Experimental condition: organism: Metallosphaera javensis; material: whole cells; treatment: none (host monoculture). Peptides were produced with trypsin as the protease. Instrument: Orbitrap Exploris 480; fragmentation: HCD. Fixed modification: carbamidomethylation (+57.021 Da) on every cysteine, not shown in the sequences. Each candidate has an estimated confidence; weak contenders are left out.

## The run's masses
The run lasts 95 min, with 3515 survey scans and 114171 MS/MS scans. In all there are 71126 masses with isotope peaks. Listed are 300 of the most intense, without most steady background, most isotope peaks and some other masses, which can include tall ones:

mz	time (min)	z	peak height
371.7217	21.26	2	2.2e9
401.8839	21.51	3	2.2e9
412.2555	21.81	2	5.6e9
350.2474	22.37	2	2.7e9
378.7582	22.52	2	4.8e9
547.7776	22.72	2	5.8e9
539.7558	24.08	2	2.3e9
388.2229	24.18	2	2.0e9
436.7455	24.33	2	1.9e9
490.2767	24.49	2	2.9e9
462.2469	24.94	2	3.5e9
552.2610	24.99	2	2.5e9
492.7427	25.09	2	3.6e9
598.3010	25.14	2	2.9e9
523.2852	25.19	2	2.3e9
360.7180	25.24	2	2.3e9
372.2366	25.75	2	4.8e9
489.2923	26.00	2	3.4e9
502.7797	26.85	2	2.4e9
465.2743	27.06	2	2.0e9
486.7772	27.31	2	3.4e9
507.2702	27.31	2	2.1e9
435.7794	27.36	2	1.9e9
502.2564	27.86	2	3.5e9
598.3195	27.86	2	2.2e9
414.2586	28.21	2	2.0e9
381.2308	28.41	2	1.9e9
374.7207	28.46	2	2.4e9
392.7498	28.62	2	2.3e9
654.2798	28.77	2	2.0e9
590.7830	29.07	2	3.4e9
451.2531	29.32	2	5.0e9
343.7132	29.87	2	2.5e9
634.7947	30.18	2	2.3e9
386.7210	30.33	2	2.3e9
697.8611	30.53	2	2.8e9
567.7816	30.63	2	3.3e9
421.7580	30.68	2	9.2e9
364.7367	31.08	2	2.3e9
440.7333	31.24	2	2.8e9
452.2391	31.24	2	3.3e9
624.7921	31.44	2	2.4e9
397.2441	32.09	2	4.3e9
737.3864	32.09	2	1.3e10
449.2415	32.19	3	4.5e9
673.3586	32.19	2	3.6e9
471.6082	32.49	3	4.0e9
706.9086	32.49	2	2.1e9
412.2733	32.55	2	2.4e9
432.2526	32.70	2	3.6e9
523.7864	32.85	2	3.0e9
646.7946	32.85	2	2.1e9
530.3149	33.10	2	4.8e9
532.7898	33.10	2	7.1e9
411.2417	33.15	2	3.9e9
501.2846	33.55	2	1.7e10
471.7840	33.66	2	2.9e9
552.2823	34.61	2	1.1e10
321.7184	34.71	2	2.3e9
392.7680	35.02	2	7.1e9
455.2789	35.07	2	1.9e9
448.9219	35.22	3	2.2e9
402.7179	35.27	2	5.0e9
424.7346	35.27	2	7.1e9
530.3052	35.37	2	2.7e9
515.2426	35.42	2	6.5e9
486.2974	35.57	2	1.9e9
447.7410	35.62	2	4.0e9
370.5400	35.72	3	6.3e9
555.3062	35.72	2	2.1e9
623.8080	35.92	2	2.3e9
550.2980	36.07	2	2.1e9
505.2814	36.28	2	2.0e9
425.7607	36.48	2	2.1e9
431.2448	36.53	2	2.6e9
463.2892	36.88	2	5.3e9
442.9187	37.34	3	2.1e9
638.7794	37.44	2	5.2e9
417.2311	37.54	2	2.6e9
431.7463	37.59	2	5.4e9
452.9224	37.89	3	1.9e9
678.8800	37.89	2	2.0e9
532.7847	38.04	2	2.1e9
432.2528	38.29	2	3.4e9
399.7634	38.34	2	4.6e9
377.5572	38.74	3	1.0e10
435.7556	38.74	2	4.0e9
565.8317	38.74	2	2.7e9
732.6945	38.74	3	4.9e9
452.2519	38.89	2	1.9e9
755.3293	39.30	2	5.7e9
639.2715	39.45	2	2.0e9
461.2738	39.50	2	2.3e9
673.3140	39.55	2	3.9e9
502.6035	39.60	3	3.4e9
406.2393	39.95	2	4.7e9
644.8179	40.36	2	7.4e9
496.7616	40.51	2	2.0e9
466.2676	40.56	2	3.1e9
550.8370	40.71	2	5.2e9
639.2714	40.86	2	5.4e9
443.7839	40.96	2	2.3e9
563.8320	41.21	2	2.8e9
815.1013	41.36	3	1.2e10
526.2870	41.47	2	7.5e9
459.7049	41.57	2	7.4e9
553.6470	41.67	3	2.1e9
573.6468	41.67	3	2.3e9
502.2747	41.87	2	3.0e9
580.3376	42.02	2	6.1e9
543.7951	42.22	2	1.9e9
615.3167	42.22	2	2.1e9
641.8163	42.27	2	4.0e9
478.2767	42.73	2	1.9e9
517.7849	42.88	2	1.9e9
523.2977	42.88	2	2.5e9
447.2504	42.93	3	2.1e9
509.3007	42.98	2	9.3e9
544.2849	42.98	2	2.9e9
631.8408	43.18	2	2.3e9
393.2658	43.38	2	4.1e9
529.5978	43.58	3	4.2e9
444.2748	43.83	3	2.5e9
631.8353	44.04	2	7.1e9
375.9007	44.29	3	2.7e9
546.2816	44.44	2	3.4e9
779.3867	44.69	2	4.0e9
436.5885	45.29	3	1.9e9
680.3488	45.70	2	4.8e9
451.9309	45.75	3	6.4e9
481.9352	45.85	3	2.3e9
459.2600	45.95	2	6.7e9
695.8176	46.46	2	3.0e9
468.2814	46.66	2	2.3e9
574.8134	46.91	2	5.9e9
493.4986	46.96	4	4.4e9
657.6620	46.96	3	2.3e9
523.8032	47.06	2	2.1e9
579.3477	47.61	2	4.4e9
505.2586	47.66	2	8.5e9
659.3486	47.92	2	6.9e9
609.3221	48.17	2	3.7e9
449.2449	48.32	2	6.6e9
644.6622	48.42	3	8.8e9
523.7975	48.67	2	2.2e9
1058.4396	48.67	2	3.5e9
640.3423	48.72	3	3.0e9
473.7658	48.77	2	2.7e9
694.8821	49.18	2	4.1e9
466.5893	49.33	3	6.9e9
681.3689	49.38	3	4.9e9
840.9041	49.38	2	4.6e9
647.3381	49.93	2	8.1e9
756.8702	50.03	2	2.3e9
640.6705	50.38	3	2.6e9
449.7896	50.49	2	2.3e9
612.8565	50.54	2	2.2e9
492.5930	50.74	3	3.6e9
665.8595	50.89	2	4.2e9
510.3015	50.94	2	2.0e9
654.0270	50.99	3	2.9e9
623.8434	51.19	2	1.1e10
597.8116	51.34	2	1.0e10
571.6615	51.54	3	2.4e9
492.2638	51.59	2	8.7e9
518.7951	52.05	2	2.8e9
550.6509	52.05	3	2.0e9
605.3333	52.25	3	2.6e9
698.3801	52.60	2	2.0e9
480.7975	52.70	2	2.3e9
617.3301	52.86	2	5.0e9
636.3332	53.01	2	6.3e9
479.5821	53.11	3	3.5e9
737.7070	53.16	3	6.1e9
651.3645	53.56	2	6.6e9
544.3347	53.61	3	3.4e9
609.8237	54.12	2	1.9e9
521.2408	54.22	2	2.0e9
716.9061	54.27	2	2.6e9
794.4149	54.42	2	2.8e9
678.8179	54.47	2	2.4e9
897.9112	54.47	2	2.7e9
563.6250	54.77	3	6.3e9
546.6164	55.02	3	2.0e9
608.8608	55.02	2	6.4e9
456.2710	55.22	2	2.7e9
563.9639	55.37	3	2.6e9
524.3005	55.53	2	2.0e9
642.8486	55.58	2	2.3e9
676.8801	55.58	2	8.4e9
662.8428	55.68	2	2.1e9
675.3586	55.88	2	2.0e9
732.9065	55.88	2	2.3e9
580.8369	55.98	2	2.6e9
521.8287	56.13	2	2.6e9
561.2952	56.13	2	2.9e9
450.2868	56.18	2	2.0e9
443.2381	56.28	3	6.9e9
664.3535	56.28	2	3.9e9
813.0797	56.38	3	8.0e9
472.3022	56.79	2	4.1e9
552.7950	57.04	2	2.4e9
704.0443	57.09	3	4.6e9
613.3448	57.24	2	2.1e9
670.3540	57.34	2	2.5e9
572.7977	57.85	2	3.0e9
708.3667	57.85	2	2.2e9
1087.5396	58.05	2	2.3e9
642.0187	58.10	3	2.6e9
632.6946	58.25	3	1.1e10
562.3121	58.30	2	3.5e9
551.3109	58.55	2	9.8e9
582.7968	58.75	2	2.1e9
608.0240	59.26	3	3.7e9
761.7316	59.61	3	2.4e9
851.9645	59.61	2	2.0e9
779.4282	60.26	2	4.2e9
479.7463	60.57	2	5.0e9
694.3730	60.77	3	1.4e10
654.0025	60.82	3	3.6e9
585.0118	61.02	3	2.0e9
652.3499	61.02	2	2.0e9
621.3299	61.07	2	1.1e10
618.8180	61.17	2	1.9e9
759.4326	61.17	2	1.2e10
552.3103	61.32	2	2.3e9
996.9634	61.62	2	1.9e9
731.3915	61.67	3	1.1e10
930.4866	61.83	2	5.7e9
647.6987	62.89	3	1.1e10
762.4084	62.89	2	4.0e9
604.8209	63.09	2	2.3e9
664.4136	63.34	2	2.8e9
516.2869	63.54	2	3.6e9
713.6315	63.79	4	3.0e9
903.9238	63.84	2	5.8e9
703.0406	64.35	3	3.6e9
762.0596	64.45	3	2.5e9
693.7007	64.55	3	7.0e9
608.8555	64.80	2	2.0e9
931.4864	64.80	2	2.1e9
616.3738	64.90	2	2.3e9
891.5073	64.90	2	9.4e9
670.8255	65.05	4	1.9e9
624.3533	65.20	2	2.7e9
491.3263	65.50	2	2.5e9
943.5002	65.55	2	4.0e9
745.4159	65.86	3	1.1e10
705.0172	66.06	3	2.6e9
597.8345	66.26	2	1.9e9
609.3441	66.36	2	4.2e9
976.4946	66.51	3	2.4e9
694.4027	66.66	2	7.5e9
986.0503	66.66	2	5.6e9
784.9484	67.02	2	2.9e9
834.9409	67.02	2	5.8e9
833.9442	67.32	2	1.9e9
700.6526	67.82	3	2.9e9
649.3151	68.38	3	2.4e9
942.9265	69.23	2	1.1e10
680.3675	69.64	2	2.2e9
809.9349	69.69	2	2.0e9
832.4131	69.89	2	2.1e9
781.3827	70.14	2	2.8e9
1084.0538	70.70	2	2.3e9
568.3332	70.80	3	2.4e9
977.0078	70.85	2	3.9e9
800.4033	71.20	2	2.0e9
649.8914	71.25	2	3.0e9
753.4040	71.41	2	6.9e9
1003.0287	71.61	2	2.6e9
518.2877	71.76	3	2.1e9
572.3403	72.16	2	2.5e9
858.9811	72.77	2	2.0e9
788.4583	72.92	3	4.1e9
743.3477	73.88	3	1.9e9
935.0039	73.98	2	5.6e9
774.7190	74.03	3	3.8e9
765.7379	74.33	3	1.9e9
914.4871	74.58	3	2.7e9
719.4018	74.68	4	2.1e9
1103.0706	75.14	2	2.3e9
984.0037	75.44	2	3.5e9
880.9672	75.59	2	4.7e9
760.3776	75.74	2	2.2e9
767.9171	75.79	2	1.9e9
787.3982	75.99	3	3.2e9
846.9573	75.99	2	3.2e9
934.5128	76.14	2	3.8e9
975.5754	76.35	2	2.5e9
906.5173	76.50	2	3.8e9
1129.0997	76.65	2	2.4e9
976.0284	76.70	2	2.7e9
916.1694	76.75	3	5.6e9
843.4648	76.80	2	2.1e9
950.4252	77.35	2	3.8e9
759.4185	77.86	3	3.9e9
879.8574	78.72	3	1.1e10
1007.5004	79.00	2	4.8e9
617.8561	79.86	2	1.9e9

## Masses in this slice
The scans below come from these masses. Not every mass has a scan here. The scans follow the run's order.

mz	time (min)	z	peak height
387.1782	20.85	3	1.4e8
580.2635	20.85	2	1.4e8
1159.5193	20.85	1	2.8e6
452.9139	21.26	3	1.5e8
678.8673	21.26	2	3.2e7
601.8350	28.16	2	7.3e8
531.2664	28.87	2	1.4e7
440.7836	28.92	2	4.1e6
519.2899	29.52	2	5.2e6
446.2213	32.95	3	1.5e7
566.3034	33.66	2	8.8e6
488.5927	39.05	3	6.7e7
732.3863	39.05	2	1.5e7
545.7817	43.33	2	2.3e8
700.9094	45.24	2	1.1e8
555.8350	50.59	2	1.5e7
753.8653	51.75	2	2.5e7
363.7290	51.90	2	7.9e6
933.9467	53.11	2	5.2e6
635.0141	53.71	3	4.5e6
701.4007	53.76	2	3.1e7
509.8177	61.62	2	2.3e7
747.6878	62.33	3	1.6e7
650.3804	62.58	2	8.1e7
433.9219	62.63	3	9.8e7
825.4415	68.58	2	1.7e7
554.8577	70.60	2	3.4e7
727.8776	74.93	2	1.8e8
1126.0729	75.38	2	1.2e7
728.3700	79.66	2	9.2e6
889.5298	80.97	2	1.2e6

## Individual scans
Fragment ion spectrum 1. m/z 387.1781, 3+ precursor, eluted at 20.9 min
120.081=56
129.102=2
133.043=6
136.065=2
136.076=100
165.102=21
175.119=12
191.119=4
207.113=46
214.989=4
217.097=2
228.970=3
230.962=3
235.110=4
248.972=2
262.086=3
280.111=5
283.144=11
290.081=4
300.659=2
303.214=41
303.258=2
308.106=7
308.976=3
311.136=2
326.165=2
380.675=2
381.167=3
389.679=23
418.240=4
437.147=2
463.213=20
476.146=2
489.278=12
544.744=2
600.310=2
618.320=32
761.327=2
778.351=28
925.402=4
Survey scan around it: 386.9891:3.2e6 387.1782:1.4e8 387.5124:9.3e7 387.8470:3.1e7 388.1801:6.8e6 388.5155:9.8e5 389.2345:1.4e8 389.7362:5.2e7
What it could be: {"AYFCEADKR": 0.99}
Annotation: imm. F (120.081); imm. C(cam) (133.043); imm. Y (136.076); y1 (175.119); a2 (207.113); b2-H2O (217.097); b2 (235.110); int(CE-CO) (262.086); int(FC-CO) (280.111); int(YF-CO) (283.144); int(CE) (290.081); y5-H2O++ (300.659); y2 (303.214); int(FC) (308.106); int(YF) (311.136); y6-H2O++ (380.675); y6-NH3++ (381.167); y6++ (389.679); y3 (418.240); int(FCE) (437.147); y7++ (463.213); int(CEAD) (476.146); y4 (489.278); y8++ (544.744); y5-H2O (600.310); y5 (618.320); y6-NH3 (761.327); y6 (778.351)

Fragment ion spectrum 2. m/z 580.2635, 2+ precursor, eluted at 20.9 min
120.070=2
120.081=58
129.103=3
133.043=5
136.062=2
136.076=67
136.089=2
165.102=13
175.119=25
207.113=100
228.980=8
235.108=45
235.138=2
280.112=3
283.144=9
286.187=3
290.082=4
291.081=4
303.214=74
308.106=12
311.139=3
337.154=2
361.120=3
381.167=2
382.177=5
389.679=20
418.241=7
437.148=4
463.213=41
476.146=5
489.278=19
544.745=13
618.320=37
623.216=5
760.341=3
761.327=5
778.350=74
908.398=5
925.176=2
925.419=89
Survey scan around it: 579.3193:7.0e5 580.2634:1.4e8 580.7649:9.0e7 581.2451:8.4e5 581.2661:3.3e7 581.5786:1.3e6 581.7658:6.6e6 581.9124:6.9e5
Same neutral mass as scan 1, in a different charge state and at about the same time. The peaks in common include scan 1's y2, y3, y4, y5, y6, y6++, y7++ and y8++.
What it could be: {"AYFCEADKR": 0.99}
Annotation: imm. F (120.081); imm. C(cam) (133.043); imm. Y (136.076); y1 (175.119); a2 (207.113); b2 (235.108); int(FC-CO) (280.112); int(YF-CO) (283.144); y2-NH3 (286.187); int(CE) (290.082); y2 (303.214); int(FC) (308.106); int(YF) (311.139); int(CEA) (361.120); y6-NH3++ (381.167); b3 (382.177); y6++ (389.679); y3 (418.241); int(FCE) (437.148); y7++ (463.213); int(CEAD) (476.146); y4 (489.278); y8++ (544.745); y5 (618.320); y6-H2O (760.341); y6-NH3 (761.327); y6 (778.350); y7-NH3 (908.398); y7 (925.419)

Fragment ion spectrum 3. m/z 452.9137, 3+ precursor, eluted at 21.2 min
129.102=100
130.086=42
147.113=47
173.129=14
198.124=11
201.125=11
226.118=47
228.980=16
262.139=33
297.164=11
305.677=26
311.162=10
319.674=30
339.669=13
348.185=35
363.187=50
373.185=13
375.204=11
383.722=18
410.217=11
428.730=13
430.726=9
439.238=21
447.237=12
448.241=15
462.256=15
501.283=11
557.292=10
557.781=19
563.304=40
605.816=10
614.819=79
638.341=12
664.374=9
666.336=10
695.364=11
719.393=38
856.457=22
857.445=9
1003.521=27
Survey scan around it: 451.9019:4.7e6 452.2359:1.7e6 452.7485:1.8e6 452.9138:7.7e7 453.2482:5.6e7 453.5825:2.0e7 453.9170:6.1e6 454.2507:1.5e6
What it could be: {"KPQFHGVTVTDK": 0.99}
Annotation: y1-H2O (129.102); y1-NH3 (130.086); y1 (147.113); int(VT-CO) (173.129); int(PQ-CO) (198.124); int(VT) (201.125); int(PQ) (226.118); y2 (262.139); b5-NH3++ (311.162); b5++ (319.674); b6-NH3++ (339.669); b6++ (348.185); y3 (363.187); int(PQF) (373.185); y11+++ (410.217); y8++ (428.730); b8-H2O++ (439.238); parent-NH3+++ (447.237); b8++ (448.241); y4 (462.256); b4 (501.283); y10-H2O++ (557.292); y10-NH3++ (557.781); y5 (563.304); b11++ (605.816); y11++ (614.819); b5 (638.341); int(PQFHGV) (666.336); b6 (695.364); y7 (719.393); y8 (856.457); y9 (1003.521)

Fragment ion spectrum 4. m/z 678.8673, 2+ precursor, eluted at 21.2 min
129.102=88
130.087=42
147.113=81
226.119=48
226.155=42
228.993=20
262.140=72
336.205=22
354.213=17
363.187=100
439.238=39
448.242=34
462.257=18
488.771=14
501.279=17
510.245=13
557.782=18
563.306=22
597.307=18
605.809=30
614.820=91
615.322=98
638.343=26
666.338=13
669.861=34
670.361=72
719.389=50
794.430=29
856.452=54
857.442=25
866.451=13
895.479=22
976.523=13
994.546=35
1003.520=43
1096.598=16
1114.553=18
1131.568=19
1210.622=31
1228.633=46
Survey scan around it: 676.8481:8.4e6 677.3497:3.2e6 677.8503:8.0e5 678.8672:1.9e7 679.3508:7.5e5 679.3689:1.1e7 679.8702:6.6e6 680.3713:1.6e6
The same neutral mass as scan 3, in a different charge state and at about the same time. The peaks in common include scan 3's y2, y3, y4, y5, y7, y8, y9 and y11++.
What it could be: {"KPQFHGVTVTDK": 0.99}
Annotation: y1-H2O (129.102); y1-NH3 (130.087); y1 (147.113); int(PQ) (226.119); b2 (226.155); y2 (262.140); b3-H2O (336.205); b3 (354.213); y3 (363.187); b8-H2O++ (439.238); b8++ (448.242); y4 (462.257); b9-H2O++ (488.771); b4 (501.279); int(PQFH) (510.245); y10-NH3++ (557.782); y5 (563.306); b11-NH3++ (597.307); b11++ (605.809); y11++ (614.820); y11++ isotope (615.322); b5 (638.343); int(PQFHGV) (666.338); parent-H2O++ (669.861); y7 (719.389); b7 (794.430); y8 (856.452); b8 (895.479); b9 (994.546); y9 (1003.520); y10-NH3 (1114.553); b11 (1210.622); y11 (1228.633)

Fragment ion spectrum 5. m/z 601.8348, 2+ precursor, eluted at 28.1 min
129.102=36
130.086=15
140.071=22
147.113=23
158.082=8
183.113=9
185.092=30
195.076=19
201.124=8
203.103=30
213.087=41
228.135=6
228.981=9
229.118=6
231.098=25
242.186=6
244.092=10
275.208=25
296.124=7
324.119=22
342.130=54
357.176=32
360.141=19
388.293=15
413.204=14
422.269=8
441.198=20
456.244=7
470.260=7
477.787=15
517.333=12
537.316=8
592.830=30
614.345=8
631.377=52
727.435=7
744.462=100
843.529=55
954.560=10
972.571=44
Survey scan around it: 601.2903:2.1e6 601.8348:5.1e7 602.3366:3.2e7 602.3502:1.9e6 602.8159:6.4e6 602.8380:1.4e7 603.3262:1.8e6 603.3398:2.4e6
What it could be: unidentified

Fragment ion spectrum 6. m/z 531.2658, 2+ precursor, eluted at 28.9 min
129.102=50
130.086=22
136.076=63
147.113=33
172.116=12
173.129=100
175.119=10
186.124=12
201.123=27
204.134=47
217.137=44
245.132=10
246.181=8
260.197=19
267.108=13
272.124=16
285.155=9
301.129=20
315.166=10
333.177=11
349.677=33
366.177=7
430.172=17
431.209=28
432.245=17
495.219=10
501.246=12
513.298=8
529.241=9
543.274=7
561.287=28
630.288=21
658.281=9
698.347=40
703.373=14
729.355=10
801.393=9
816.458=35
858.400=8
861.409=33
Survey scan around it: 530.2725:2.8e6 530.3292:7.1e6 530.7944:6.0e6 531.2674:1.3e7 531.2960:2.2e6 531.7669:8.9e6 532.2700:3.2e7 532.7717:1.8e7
What it could be: {"SLYHEVEGK": 0.99}
Annotation: y1-H2O (129.102); y1-NH3 (130.086); imm. Y (136.076); y1 (147.113); a2 (173.129); y2-H2O (186.124); b2 (201.123); y2 (204.134); int(HE) (267.108); int(YH) (301.129); y3-H2O (315.166); y3 (333.177); y6++ (349.677); int(HEV) (366.177); int(YHE) (430.172); y7++ (431.209); y4 (432.245); int(HEVE) (495.219); b4 (501.246); int(YHEV) (529.241); y5-H2O (543.274); y5 (561.287); b5 (630.288); y6 (698.347); b6 (729.355); b7 (858.400); y7 (861.409)

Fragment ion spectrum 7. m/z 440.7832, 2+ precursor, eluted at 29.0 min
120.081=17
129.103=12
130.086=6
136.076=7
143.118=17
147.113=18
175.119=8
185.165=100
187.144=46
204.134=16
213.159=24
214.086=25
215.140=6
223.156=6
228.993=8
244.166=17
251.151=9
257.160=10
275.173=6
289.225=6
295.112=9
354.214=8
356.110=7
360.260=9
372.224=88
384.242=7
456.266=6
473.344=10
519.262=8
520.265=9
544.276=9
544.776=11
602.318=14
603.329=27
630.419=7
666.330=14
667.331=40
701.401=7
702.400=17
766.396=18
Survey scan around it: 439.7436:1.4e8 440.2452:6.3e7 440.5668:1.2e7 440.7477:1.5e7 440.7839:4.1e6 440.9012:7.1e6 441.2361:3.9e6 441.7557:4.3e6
What it could be: none found

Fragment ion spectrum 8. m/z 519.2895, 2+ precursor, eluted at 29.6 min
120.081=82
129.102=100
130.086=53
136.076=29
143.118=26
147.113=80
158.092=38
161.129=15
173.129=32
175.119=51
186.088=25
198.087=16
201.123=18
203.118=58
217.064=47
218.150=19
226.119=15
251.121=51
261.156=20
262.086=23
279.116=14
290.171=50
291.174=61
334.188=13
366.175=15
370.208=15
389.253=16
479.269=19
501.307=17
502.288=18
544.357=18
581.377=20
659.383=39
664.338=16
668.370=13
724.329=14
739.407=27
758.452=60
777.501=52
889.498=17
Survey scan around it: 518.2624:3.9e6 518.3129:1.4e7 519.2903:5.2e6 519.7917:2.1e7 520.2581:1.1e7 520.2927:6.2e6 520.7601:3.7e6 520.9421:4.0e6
What it could be: {"NALHDLINK": 0.99}
Annotation: y1-H2O (129.102); y1-NH3 (130.086); y1 (147.113); a2 (158.092); b2 (186.088); y2 (261.156); int(LHD) (366.175); y6++ (370.208); b6 (664.338); y6 (739.407)

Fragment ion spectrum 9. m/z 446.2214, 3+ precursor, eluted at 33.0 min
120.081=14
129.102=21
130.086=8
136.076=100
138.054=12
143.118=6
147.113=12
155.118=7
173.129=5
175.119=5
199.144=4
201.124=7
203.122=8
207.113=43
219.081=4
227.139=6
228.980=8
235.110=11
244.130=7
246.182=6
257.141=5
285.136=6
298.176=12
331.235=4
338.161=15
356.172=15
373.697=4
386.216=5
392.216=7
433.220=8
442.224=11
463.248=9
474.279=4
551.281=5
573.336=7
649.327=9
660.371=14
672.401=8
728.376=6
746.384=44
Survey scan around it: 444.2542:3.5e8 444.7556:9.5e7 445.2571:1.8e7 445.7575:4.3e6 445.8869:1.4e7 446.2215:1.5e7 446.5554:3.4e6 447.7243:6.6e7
What it could be: {"AYAFHPWATGSK with an M+1 precursor": 0.99}
Annotation: imm. F (120.081); y1-H2O (129.102); y1-NH3 (130.086); imm. Y (136.076); y1 (147.113); a2 (207.113); b2 (235.110); int(FH-CO) (257.141); int(FH) (285.136); int(AFH) (356.172); y7++ (373.697); y4 (392.216); y8-H2O++ (433.220); y8++ (442.224); y5 (463.248); y10++ (551.281); y6 (649.327); y7-H2O (728.376); y7 (746.384)

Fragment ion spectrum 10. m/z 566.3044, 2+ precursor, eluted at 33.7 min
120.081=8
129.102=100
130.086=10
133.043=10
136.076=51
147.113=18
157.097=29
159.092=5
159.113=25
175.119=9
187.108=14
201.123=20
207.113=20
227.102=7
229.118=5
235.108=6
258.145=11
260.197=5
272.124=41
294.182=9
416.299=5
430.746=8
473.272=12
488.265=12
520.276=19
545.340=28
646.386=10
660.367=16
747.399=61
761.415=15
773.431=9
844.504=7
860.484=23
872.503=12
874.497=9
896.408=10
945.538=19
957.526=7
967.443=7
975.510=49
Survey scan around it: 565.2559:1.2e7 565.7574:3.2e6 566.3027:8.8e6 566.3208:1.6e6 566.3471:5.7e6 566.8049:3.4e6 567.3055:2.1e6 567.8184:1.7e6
What it could be: {"GVDLSDERLK": 0.99}
Annotation: a2 (129.102); y1-NH3 (130.086); y1 (147.113); b2 (157.097); int(LS) (201.123); int(DL) (229.118); y2 (260.197); b3 (272.124); y3 (416.299); y7++ (430.746); y4 (545.340); y5 (660.367); y6 (747.399); y7 (860.484); y8 (975.510)

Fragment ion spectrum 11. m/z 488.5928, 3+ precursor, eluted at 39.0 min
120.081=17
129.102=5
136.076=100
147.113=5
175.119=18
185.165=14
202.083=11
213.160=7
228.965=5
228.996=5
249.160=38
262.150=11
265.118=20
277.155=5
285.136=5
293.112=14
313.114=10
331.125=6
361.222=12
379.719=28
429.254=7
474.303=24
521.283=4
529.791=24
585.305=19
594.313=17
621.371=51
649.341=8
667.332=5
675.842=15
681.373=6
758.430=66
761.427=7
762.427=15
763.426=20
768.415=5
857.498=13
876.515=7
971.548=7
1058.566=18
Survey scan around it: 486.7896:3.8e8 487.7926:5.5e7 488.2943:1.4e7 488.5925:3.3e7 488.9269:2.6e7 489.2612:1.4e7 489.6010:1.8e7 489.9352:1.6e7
What it could be: {"IYESNVHFLVSR": 0.99}
Annotation: imm. F (120.081); imm. Y (136.076); y1 (175.119); int(LV-CO) (185.165); int(SN) (202.083); int(LV) (213.160); a2 (249.160); y2 (262.150); int(YE-CO) (265.118); b2 (277.155); int(HF) (285.136); int(YE) (293.112); int(ESN-H2O) (313.114); int(ESN) (331.125); y3 (361.222); y6++ (379.719); y7++ (429.254); y4 (474.303); y9-NH3++ (521.283); y9++ (529.791); y10-H2O++ (585.305); y10++ (594.313); y5 (621.371); y11-NH3++ (667.332); y11++ (675.842); y6 (758.430); y7 (857.498); y8 (971.548); y9 (1058.566)

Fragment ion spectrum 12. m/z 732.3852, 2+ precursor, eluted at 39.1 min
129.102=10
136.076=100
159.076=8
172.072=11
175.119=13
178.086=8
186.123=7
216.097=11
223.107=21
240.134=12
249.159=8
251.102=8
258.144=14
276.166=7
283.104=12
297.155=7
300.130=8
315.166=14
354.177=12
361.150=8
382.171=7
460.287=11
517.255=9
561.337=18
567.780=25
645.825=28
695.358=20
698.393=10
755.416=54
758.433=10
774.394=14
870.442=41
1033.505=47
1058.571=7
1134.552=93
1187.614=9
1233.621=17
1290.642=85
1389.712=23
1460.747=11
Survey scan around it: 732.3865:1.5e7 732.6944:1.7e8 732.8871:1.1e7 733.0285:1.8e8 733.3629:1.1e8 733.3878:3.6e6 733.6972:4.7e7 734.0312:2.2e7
Same neutral mass as scan 11, in a different charge state and at about the same time. Shared peaks include scan 11's y1, y6 and y9.
What it could be: {"IYESNVHFLVSR": 0.90}
Annotation: imm. Y (136.076); y1 (175.119); a2 (249.159); y6 (758.433); y9 (1058.571); y10 (1187.614)

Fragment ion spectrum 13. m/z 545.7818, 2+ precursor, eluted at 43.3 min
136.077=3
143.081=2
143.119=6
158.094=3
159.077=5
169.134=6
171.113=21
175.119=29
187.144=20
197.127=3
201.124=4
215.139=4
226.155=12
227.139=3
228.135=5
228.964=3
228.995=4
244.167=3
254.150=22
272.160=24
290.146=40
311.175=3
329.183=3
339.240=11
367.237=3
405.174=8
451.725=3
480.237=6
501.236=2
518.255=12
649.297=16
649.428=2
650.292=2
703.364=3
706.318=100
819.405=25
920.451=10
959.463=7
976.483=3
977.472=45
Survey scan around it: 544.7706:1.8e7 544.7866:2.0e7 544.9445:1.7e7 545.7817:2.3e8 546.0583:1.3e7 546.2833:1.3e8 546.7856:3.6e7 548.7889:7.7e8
What it could be: {"IGTLGMIDDR": 0.99}
Annotation: a2 (143.119); y1-NH3 (158.094); int(GT) (159.077); b2 (171.113); y1 (175.119); int(TL-CO) (187.144); int(TL-H2O) (197.127); int(TL) (215.139); a3 (244.167); b3-H2O (254.150); b3 (272.160); y2 (290.146); int(GTLG) (329.183); b4-H2O (367.237); y3 (405.174); y8-H2O++ (451.725); y9-H2O++ (480.237); y4-NH3 (501.236); y4 (518.255); y5 (649.297); y6 (706.318); y7 (819.405); y8 (920.451); y9-H2O (959.463); y9 (977.472)

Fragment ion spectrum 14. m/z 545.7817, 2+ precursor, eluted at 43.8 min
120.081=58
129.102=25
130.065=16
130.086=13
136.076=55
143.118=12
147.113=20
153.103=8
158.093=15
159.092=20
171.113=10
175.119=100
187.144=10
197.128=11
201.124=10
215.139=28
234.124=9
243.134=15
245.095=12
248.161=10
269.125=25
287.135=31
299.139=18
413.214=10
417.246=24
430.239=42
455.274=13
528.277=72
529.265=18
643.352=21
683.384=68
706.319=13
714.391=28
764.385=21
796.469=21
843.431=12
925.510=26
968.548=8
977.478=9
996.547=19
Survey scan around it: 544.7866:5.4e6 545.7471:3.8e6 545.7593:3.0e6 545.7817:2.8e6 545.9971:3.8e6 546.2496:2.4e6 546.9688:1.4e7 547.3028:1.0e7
Same precursor as scan 13 and at about the same time. The peaks in common include scan 13's b2, y1, y6 and y9.
What it could be: {"IGTLGMIDDR": 0.90}
Annotation: a2 (143.118); b2-H2O (153.103); y1-NH3 (158.093); b2 (171.113); y1 (175.119); y6 (706.319); y9 (977.478)

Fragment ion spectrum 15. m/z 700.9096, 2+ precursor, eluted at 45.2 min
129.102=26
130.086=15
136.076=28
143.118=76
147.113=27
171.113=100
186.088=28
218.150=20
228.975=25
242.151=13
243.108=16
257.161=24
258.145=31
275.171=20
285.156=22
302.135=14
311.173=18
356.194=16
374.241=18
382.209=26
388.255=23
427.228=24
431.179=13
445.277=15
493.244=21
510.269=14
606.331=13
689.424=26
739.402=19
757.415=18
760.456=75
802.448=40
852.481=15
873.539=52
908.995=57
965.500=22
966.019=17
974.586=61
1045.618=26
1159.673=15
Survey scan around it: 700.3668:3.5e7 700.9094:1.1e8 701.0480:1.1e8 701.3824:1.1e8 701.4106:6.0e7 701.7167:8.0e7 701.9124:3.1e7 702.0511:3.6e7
What it could be: {"LGANATIATSIAVAK": 0.99}
Annotation: y1-H2O (129.102); y1-NH3 (130.086); a2 (143.118); y1 (147.113); b2 (171.113); int(AN) (186.088); y2 (218.150); b3 (242.151); int(GAN) (243.108); b4 (356.194); y4 (388.255); b5 (427.228); b6-H2O (510.269); y7 (689.424); y8 (760.456); y9 (873.539); y10 (974.586); y11 (1045.618); y12 (1159.673)

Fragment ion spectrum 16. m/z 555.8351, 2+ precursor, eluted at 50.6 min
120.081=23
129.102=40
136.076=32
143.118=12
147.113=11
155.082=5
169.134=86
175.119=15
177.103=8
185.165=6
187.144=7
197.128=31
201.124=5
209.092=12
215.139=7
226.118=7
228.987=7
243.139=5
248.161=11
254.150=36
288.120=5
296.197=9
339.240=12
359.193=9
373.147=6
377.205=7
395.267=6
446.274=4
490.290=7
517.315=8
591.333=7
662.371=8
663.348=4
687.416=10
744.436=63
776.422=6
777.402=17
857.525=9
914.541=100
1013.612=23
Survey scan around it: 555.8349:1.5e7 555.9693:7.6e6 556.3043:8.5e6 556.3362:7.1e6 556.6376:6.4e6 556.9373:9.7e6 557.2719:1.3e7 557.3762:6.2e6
What it could be: {"PVGIGGLAGLTR": 0.99}
Annotation: a2 (169.134); y1 (175.119); int(LT-CO) (187.144); b2 (197.128); int(LT) (215.139); b3 (254.150); y4 (446.274); y5 (517.315); y7 (687.416); y8 (744.436); y9 (857.525); y10 (914.541); y11 (1013.612)

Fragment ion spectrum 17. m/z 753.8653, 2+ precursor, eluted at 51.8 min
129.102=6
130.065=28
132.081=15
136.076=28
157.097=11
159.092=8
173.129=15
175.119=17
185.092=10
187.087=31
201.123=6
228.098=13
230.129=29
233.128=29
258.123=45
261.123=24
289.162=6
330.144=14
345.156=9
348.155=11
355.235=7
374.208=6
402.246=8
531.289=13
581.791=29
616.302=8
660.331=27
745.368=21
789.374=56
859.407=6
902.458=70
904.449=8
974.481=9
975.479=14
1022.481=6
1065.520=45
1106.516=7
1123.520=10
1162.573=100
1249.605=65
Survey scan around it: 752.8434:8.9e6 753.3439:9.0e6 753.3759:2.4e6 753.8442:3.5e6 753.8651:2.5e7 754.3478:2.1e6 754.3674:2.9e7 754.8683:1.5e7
What it could be: {"AWSPYLEEEINR": 0.99}
Annotation: imm. Y (136.076); int(SP-CO) (157.097); imm. W (159.092); y1 (175.119); int(SP) (185.092); a2 (230.129); int(PY-CO) (233.128); b2 (258.123); int(PY) (261.123); y2 (289.162); int(SPY-H2O) (330.144); b3 (345.156); int(SPY) (348.155); int(PYL) (374.208); y3 (402.246); y4 (531.289); y9++ (581.791); y10-H2O++ (616.302); y5 (660.331); y6 (789.374); y7 (902.458); y8 (1065.520); y9 (1162.573); y10 (1249.605)

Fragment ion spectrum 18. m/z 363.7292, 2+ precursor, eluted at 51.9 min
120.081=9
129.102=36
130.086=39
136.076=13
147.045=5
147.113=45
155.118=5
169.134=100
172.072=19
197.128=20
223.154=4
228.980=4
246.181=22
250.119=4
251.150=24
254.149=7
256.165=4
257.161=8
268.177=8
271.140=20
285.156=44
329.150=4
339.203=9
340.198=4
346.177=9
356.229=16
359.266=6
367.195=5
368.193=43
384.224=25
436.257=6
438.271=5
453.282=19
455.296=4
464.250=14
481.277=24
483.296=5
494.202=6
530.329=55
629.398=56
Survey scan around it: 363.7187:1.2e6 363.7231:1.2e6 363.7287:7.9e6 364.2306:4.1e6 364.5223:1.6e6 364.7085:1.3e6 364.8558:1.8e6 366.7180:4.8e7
What it could be: {"PVGNLVK": 0.99}
Annotation: y1-H2O (129.102); y1-NH3 (130.086); y1 (147.113); a2 (169.134); int(GN) (172.072); b2 (197.128); y2 (246.181); b3 (254.149); int(VGN) (271.140); int(GNL) (285.156); a4 (340.198); y3 (359.266); b4 (368.193); int(VGNL) (384.224); a5 (453.282); y4-H2O (455.296); b5-NH3 (464.250); b5 (481.277); y5 (530.329); y6 (629.398)

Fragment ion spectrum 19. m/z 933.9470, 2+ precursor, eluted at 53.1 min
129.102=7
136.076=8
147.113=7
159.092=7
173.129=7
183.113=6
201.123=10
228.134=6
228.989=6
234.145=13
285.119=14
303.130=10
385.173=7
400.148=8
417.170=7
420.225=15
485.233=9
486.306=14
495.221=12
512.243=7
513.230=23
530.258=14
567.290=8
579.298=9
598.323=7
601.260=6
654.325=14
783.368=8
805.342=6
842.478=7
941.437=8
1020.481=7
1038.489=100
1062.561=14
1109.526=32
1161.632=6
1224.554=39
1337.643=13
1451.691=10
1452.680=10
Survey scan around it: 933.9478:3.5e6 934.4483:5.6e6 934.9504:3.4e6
What it could be: {"ISGSANLS[Formyl]APGTESFWSK": 0.90}
Annotation: y1-H2O (129.102); y1 (147.113); imm. W (159.092); a2 (173.129); b2-H2O (183.113); b2 (201.123); int(NL) (228.134); y2 (234.145); int(SGSA) (303.130); int(PGTE) (385.173); y3 (420.225); b6-H2O (512.243); b6-NH3 (513.230); b6 (530.258); y4 (567.290); y5 (654.325); y6 (783.368); y8 (941.437); y9-H2O (1020.481); y9 (1038.489); y10 (1109.526); y11 (1224.554); y12 (1337.643); y13 (1451.691)

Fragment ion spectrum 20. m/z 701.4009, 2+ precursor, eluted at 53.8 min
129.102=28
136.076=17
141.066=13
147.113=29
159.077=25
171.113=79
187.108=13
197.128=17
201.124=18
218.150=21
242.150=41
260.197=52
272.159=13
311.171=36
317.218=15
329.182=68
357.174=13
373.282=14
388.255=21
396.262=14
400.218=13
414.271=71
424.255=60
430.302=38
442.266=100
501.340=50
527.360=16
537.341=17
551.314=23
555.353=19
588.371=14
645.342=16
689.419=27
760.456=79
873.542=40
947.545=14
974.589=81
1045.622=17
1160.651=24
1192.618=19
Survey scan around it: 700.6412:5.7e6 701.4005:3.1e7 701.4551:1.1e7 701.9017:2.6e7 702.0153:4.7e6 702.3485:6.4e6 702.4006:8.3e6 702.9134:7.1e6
Relative to scan 15, this peptide measures about 0.98 Da heavier. Shared peaks include that scan's y1, y2, y4, y7, y8, y9, y10 and y11. Moved by the same mass: that scan's b4 to 357.174, y12 to 1160.651.
What it could be: {"LGAN[Deamidated]ATIATSIAVAK": 0.99}
Annotation: y1-H2O (129.102); y1 (147.113); b2 (171.113); y2-NH3 (201.124); y2 (218.150); b3 (242.150); int(SIA) (272.159); y3 (317.218); a4 (329.182); b4 (357.174); y4 (388.255); y5 (501.340); y6 (588.371); y7 (689.419); y8 (760.456); y9 (873.542); y10 (974.589); y11 (1045.622); y12 (1160.651)

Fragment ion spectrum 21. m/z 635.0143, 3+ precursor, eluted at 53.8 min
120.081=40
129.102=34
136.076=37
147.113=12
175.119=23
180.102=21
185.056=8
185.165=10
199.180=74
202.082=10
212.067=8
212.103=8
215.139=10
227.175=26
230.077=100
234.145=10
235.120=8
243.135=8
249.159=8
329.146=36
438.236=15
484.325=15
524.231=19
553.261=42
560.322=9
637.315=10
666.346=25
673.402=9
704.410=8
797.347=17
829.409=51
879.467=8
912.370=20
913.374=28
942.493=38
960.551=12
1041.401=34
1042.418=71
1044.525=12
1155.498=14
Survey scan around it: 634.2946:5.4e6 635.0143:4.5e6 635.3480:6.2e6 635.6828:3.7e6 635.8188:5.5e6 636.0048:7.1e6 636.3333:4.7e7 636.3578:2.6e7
What it could be: {"PNEFLVDKSSLLQGVTR": 0.90}
Annotation: imm. F (120.081); y1 (175.119); b2 (212.103); y5 (560.322); y6 (673.402); y9 (960.551)

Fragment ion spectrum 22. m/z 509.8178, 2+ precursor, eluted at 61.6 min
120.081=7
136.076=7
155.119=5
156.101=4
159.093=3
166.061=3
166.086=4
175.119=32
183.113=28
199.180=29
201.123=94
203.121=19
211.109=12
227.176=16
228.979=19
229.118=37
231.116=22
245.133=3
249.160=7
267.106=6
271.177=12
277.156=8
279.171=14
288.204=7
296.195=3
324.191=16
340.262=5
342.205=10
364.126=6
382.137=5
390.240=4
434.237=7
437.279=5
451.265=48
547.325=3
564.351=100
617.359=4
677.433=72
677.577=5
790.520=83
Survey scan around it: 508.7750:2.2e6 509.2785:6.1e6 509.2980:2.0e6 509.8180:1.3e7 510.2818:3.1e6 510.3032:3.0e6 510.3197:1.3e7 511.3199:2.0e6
What it could be: {"EVLLIYLR": 0.85, "EVLLLYLR": 0.15}
I/L variants: identical fragment masses.
Annotation (top candidate): imm. Y (136.076); y1 (175.119); int(LL-CO) (199.180); a2 (201.123); b2-H2O (211.109); int(LL) (227.176); b2 (229.118); int(IY-CO) (249.160); y2-NH3 (271.177); int(IY) (277.156); y2 (288.204); b3-H2O (324.191); int(LLI) (340.262); b3 (342.205); int(LIY) (390.240); y3-NH3 (434.237); b4-H2O (437.279); y3 (451.265); y4-NH3 (547.325); y4 (564.351); y5 (677.433); y6 (790.520)

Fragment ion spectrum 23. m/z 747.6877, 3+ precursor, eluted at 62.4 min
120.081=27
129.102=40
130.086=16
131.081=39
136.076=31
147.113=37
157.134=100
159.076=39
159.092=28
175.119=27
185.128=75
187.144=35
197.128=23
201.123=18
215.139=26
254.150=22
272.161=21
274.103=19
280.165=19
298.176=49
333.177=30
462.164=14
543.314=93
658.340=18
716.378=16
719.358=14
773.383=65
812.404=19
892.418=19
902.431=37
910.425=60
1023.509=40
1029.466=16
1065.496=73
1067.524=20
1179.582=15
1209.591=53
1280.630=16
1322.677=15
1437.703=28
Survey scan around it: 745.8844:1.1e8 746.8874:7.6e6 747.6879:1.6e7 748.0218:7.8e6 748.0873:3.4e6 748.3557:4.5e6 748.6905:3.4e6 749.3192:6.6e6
What it could be: {"LASADCSVDIWLHDDPLGEK": 0.99}
Annotation: y1-H2O (129.102); y1-NH3 (130.086); int(AS-CO) (131.081); y1 (147.113); a2 (157.134); int(AS) (159.076); imm. W (159.092); b2 (185.128); b3-H2O (254.150); b3 (272.161); int(SAD) (274.103); y3 (333.177); int(DCSV) (462.164); y5 (543.314); y6 (658.340); y12++ (719.358); y14++ (812.404); y15++ (892.418); y8 (910.425); y9 (1023.509); y10 (1209.591); y11 (1322.677); y12 (1437.703)

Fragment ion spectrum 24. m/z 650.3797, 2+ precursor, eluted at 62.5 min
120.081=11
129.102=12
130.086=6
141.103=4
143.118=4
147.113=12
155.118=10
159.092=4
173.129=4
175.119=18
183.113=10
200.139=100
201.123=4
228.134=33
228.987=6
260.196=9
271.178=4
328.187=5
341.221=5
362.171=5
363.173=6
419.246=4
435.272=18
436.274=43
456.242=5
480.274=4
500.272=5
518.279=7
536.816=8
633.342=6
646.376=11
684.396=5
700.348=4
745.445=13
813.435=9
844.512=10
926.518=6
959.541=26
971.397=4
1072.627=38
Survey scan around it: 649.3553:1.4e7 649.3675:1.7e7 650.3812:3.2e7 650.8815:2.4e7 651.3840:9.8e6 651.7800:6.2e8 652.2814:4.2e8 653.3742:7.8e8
What it could be: {"NILDVVKEELK": 0.99}
Annotation: y1-H2O (129.102); y1-NH3 (130.086); y1 (147.113); a2 (200.139); b2 (228.134); y2 (260.196); int(LDV) (328.187); b3 (341.221); b4 (456.242); y8++ (480.274); y4-H2O (500.272); y4 (518.279); y9++ (536.816); y5 (646.376); y6 (745.445); y7 (844.512); y8 (959.541); y9 (1072.627)

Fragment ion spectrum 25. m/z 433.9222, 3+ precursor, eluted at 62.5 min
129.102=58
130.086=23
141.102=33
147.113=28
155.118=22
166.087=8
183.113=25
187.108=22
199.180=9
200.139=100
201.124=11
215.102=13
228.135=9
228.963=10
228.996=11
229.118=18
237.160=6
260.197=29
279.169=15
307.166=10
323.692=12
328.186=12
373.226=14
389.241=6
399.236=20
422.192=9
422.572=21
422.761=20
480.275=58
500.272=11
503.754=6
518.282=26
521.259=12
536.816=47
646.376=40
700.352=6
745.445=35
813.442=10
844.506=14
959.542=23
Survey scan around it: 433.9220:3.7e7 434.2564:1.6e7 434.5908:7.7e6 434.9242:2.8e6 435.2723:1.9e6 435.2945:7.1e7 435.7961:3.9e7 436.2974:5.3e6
Same neutral mass as scan 24, in a different charge state and at about the same time. The peaks in common include that scan's y2, y4, y5, y6, y7, y8, y8++ and y9++.
What it could be: {"NILDVVKEELK": 0.99}
Annotation: y1-H2O (129.102); y1-NH3 (130.086); y1 (147.113); int(DV-CO) (187.108); a2 (200.139); int(LD-CO) (201.124); int(DV) (215.102); b2 (228.135); int(LD) (229.118); y2 (260.197); y5++ (323.692); int(LDV) (328.186); y6++ (373.226); y3 (389.241); y7++ (422.761); y8++ (480.275); y4-H2O (500.272); y4 (518.282); y9++ (536.816); y5 (646.376); y6 (745.445); y7 (844.506); y8 (959.542)

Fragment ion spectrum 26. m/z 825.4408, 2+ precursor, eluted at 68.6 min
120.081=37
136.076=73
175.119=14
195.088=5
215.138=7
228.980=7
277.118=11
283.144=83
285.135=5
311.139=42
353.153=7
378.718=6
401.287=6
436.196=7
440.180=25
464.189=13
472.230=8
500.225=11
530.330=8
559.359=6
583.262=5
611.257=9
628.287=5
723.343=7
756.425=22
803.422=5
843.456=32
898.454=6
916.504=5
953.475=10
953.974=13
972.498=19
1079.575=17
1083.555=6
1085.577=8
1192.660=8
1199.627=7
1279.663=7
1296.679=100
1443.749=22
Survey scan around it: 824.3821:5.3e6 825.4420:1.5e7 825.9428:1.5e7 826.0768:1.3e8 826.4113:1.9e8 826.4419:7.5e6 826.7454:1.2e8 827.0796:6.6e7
What it could be: {"GTEGLIYLEDGTLLR": 0.99}
Annotation: imm. Y (136.076); y1 (175.119); y3 (401.287); y5 (559.359); y7 (803.422); y8 (916.504); y9 (1079.575); y10 (1192.660)

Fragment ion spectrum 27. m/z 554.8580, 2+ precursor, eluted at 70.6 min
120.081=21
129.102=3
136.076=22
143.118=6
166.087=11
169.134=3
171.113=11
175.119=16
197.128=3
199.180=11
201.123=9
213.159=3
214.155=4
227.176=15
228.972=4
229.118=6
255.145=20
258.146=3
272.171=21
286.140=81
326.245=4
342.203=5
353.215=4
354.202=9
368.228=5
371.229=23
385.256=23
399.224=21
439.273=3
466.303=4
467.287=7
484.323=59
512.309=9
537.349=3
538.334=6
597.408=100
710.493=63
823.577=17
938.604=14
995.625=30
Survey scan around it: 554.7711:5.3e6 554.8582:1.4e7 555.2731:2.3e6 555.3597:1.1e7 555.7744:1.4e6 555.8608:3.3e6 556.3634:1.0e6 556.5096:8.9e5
What it could be: unidentified

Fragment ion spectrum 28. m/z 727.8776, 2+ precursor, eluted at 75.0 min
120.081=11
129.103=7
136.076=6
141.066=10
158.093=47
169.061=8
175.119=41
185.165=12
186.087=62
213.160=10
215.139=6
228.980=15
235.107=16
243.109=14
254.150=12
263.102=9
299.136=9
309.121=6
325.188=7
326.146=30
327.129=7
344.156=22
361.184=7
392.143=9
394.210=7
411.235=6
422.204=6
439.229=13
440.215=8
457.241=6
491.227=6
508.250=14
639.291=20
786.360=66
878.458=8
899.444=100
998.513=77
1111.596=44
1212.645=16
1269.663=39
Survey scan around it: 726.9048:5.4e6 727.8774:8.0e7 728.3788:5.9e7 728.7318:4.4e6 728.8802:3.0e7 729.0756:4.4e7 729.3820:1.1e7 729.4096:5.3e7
What it could be: {"NAGTLVIFMFADR": 0.99}
Annotation: imm. F (120.081); a2 (158.093); b2-NH3 (169.061); y1 (175.119); int(LV-CO) (185.165); b2 (186.087); int(LV) (213.160); int(TL) (215.139); b3 (243.109); b4-H2O (326.146); b4-NH3 (327.129); b4 (344.156); y3 (361.184); b5-H2O (439.229); b5-NH3 (440.215); b5 (457.241); y4-NH3 (491.227); y4 (508.250); y5 (639.291); y6 (786.360); y7 (899.444); y8 (998.513); y9 (1111.596); y10 (1212.645); y11 (1269.663)

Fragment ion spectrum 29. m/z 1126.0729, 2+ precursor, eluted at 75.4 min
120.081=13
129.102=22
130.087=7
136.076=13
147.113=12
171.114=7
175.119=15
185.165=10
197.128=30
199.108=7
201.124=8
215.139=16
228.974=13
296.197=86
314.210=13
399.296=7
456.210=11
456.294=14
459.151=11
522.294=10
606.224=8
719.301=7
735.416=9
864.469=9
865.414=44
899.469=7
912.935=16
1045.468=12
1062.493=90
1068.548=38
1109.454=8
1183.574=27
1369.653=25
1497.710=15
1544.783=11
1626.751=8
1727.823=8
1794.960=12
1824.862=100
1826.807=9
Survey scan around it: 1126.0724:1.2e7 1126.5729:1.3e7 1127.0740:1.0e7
What it could be: {"LTVIPTEQWDGFEFAQTLR": 0.99}
Annotation: imm. F (120.081); int(PT-CO) (171.114); y1 (175.119); b2-H2O (197.128); int(PT) (199.108); int(TV) (201.124); b2 (215.139); b3-H2O (296.197); b3 (314.210); int(PTEQ) (456.210); y6 (735.416); y7 (864.469); y15++ (912.935); y9 (1068.548); y10 (1183.574); y11 (1369.653); y12 (1497.710); y13 (1626.751); y14 (1727.823); y15 (1824.862)

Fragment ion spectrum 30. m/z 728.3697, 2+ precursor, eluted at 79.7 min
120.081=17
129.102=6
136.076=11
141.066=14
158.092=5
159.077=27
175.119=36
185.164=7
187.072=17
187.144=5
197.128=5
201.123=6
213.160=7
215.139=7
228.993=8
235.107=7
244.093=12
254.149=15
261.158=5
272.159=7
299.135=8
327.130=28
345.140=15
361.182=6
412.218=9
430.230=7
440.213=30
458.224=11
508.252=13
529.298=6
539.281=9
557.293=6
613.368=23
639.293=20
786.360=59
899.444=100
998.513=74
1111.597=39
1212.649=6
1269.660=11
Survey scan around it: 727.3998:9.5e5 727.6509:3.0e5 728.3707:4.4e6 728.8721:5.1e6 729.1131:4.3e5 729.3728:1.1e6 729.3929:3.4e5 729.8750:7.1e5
Against scan 28, the neutral mass is about 0.98 Da heavier. Recurring here: that scan's y4, y5, y6, y7, y8, y9, y10 and y11. Shifted by that mass: that scan's b2 to 187.072, b3 to 244.093, b4 to 345.140, b5 to 458.224.
What it could be: {"N[Deamidated]AGTLVIFMFADR": 0.98}
Annotation: imm. F (120.081); y1-NH3 (158.092); a2 (159.077); y1 (175.119); int(LV-CO) (185.164); b2 (187.072); int(TL-CO) (187.144); int(TL-H2O) (197.128); int(LV) (213.160); int(TL) (215.139); b3 (244.093); int(GTL-H2O) (254.149); int(IF) (261.158); int(GTL) (272.159); b4-H2O (327.130); b4 (345.140); y3 (361.182); a5 (430.230); b5-H2O (440.213); b5 (458.224); y4 (508.252); a6 (529.298); b6-H2O (539.281); b6 (557.293); y5 (639.293); y6 (786.360); y7 (899.444); y8 (998.513); y9 (1111.597); y10 (1212.649); y11 (1269.660)

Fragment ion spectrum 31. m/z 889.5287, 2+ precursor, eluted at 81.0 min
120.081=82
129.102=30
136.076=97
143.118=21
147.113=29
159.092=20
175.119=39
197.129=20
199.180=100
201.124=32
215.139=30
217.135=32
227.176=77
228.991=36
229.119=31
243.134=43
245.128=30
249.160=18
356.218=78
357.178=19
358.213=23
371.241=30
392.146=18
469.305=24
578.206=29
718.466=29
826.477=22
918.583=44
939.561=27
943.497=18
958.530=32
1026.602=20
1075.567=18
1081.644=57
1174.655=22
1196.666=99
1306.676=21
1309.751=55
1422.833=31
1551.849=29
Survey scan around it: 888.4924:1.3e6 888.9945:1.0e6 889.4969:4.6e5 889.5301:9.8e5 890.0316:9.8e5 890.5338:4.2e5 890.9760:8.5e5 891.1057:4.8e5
What it could be: {"ILELIDYSLGFLLIR": 0.99}
Annotation: imm. F (120.081); imm. Y (136.076); y1 (175.119); a2 (199.180); int(SL) (201.124); int(LE-CO) (215.139); b2 (227.176); int(ID) (229.119); int(LE) (243.134); b3 (356.218); b4 (469.305); y6 (718.466); y8 (918.583); y9 (1081.644); y10 (1196.666); y11 (1309.751); y12 (1422.833)

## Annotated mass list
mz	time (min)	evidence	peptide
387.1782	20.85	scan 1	AYFCEADKR
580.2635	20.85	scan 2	AYFCEADKR
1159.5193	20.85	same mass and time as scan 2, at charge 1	AYFCEADKR
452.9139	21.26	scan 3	KPQFHGVTVTDK
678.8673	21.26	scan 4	KPQFHGVTVTDK
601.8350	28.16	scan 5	unassigned
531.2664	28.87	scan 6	SLYHEVEGK
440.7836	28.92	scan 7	unassigned
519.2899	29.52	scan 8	NALHDLINK
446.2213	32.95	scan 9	AYAFHPWATGSK with an M+1 precursor
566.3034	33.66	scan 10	GVDLSDERLK
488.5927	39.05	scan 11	IYESNVHFLVSR
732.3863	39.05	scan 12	IYESNVHFLVSR
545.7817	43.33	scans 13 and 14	IGTLGMIDDR
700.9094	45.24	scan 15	LGANATIATSIAVAK
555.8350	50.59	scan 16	PVGIGGLAGLTR
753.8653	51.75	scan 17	AWSPYLEEEINR
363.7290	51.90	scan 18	PVGNLVK
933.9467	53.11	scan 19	ISGSANLS[Formyl]APGTESFWSK
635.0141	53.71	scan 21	PNEFLVDKSSLLQGVTR
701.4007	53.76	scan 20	LGAN[Deamidated]ATIATSIAVAK
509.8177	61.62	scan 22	EVLLIYLR
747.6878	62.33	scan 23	LASADCSVDIWLHDDPLGEK
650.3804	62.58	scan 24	NILDVVKEELK
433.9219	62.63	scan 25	NILDVVKEELK
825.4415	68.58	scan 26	GTEGLIYLEDGTLLR
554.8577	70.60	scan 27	unassigned
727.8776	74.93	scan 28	NAGTLVIFMFADR
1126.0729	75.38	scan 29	LTVIPTEQWDGFEFAQTLR
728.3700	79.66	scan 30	N[Deamidated]AGTLVIFMFADR
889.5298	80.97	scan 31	ILELIDYSLGFLLIR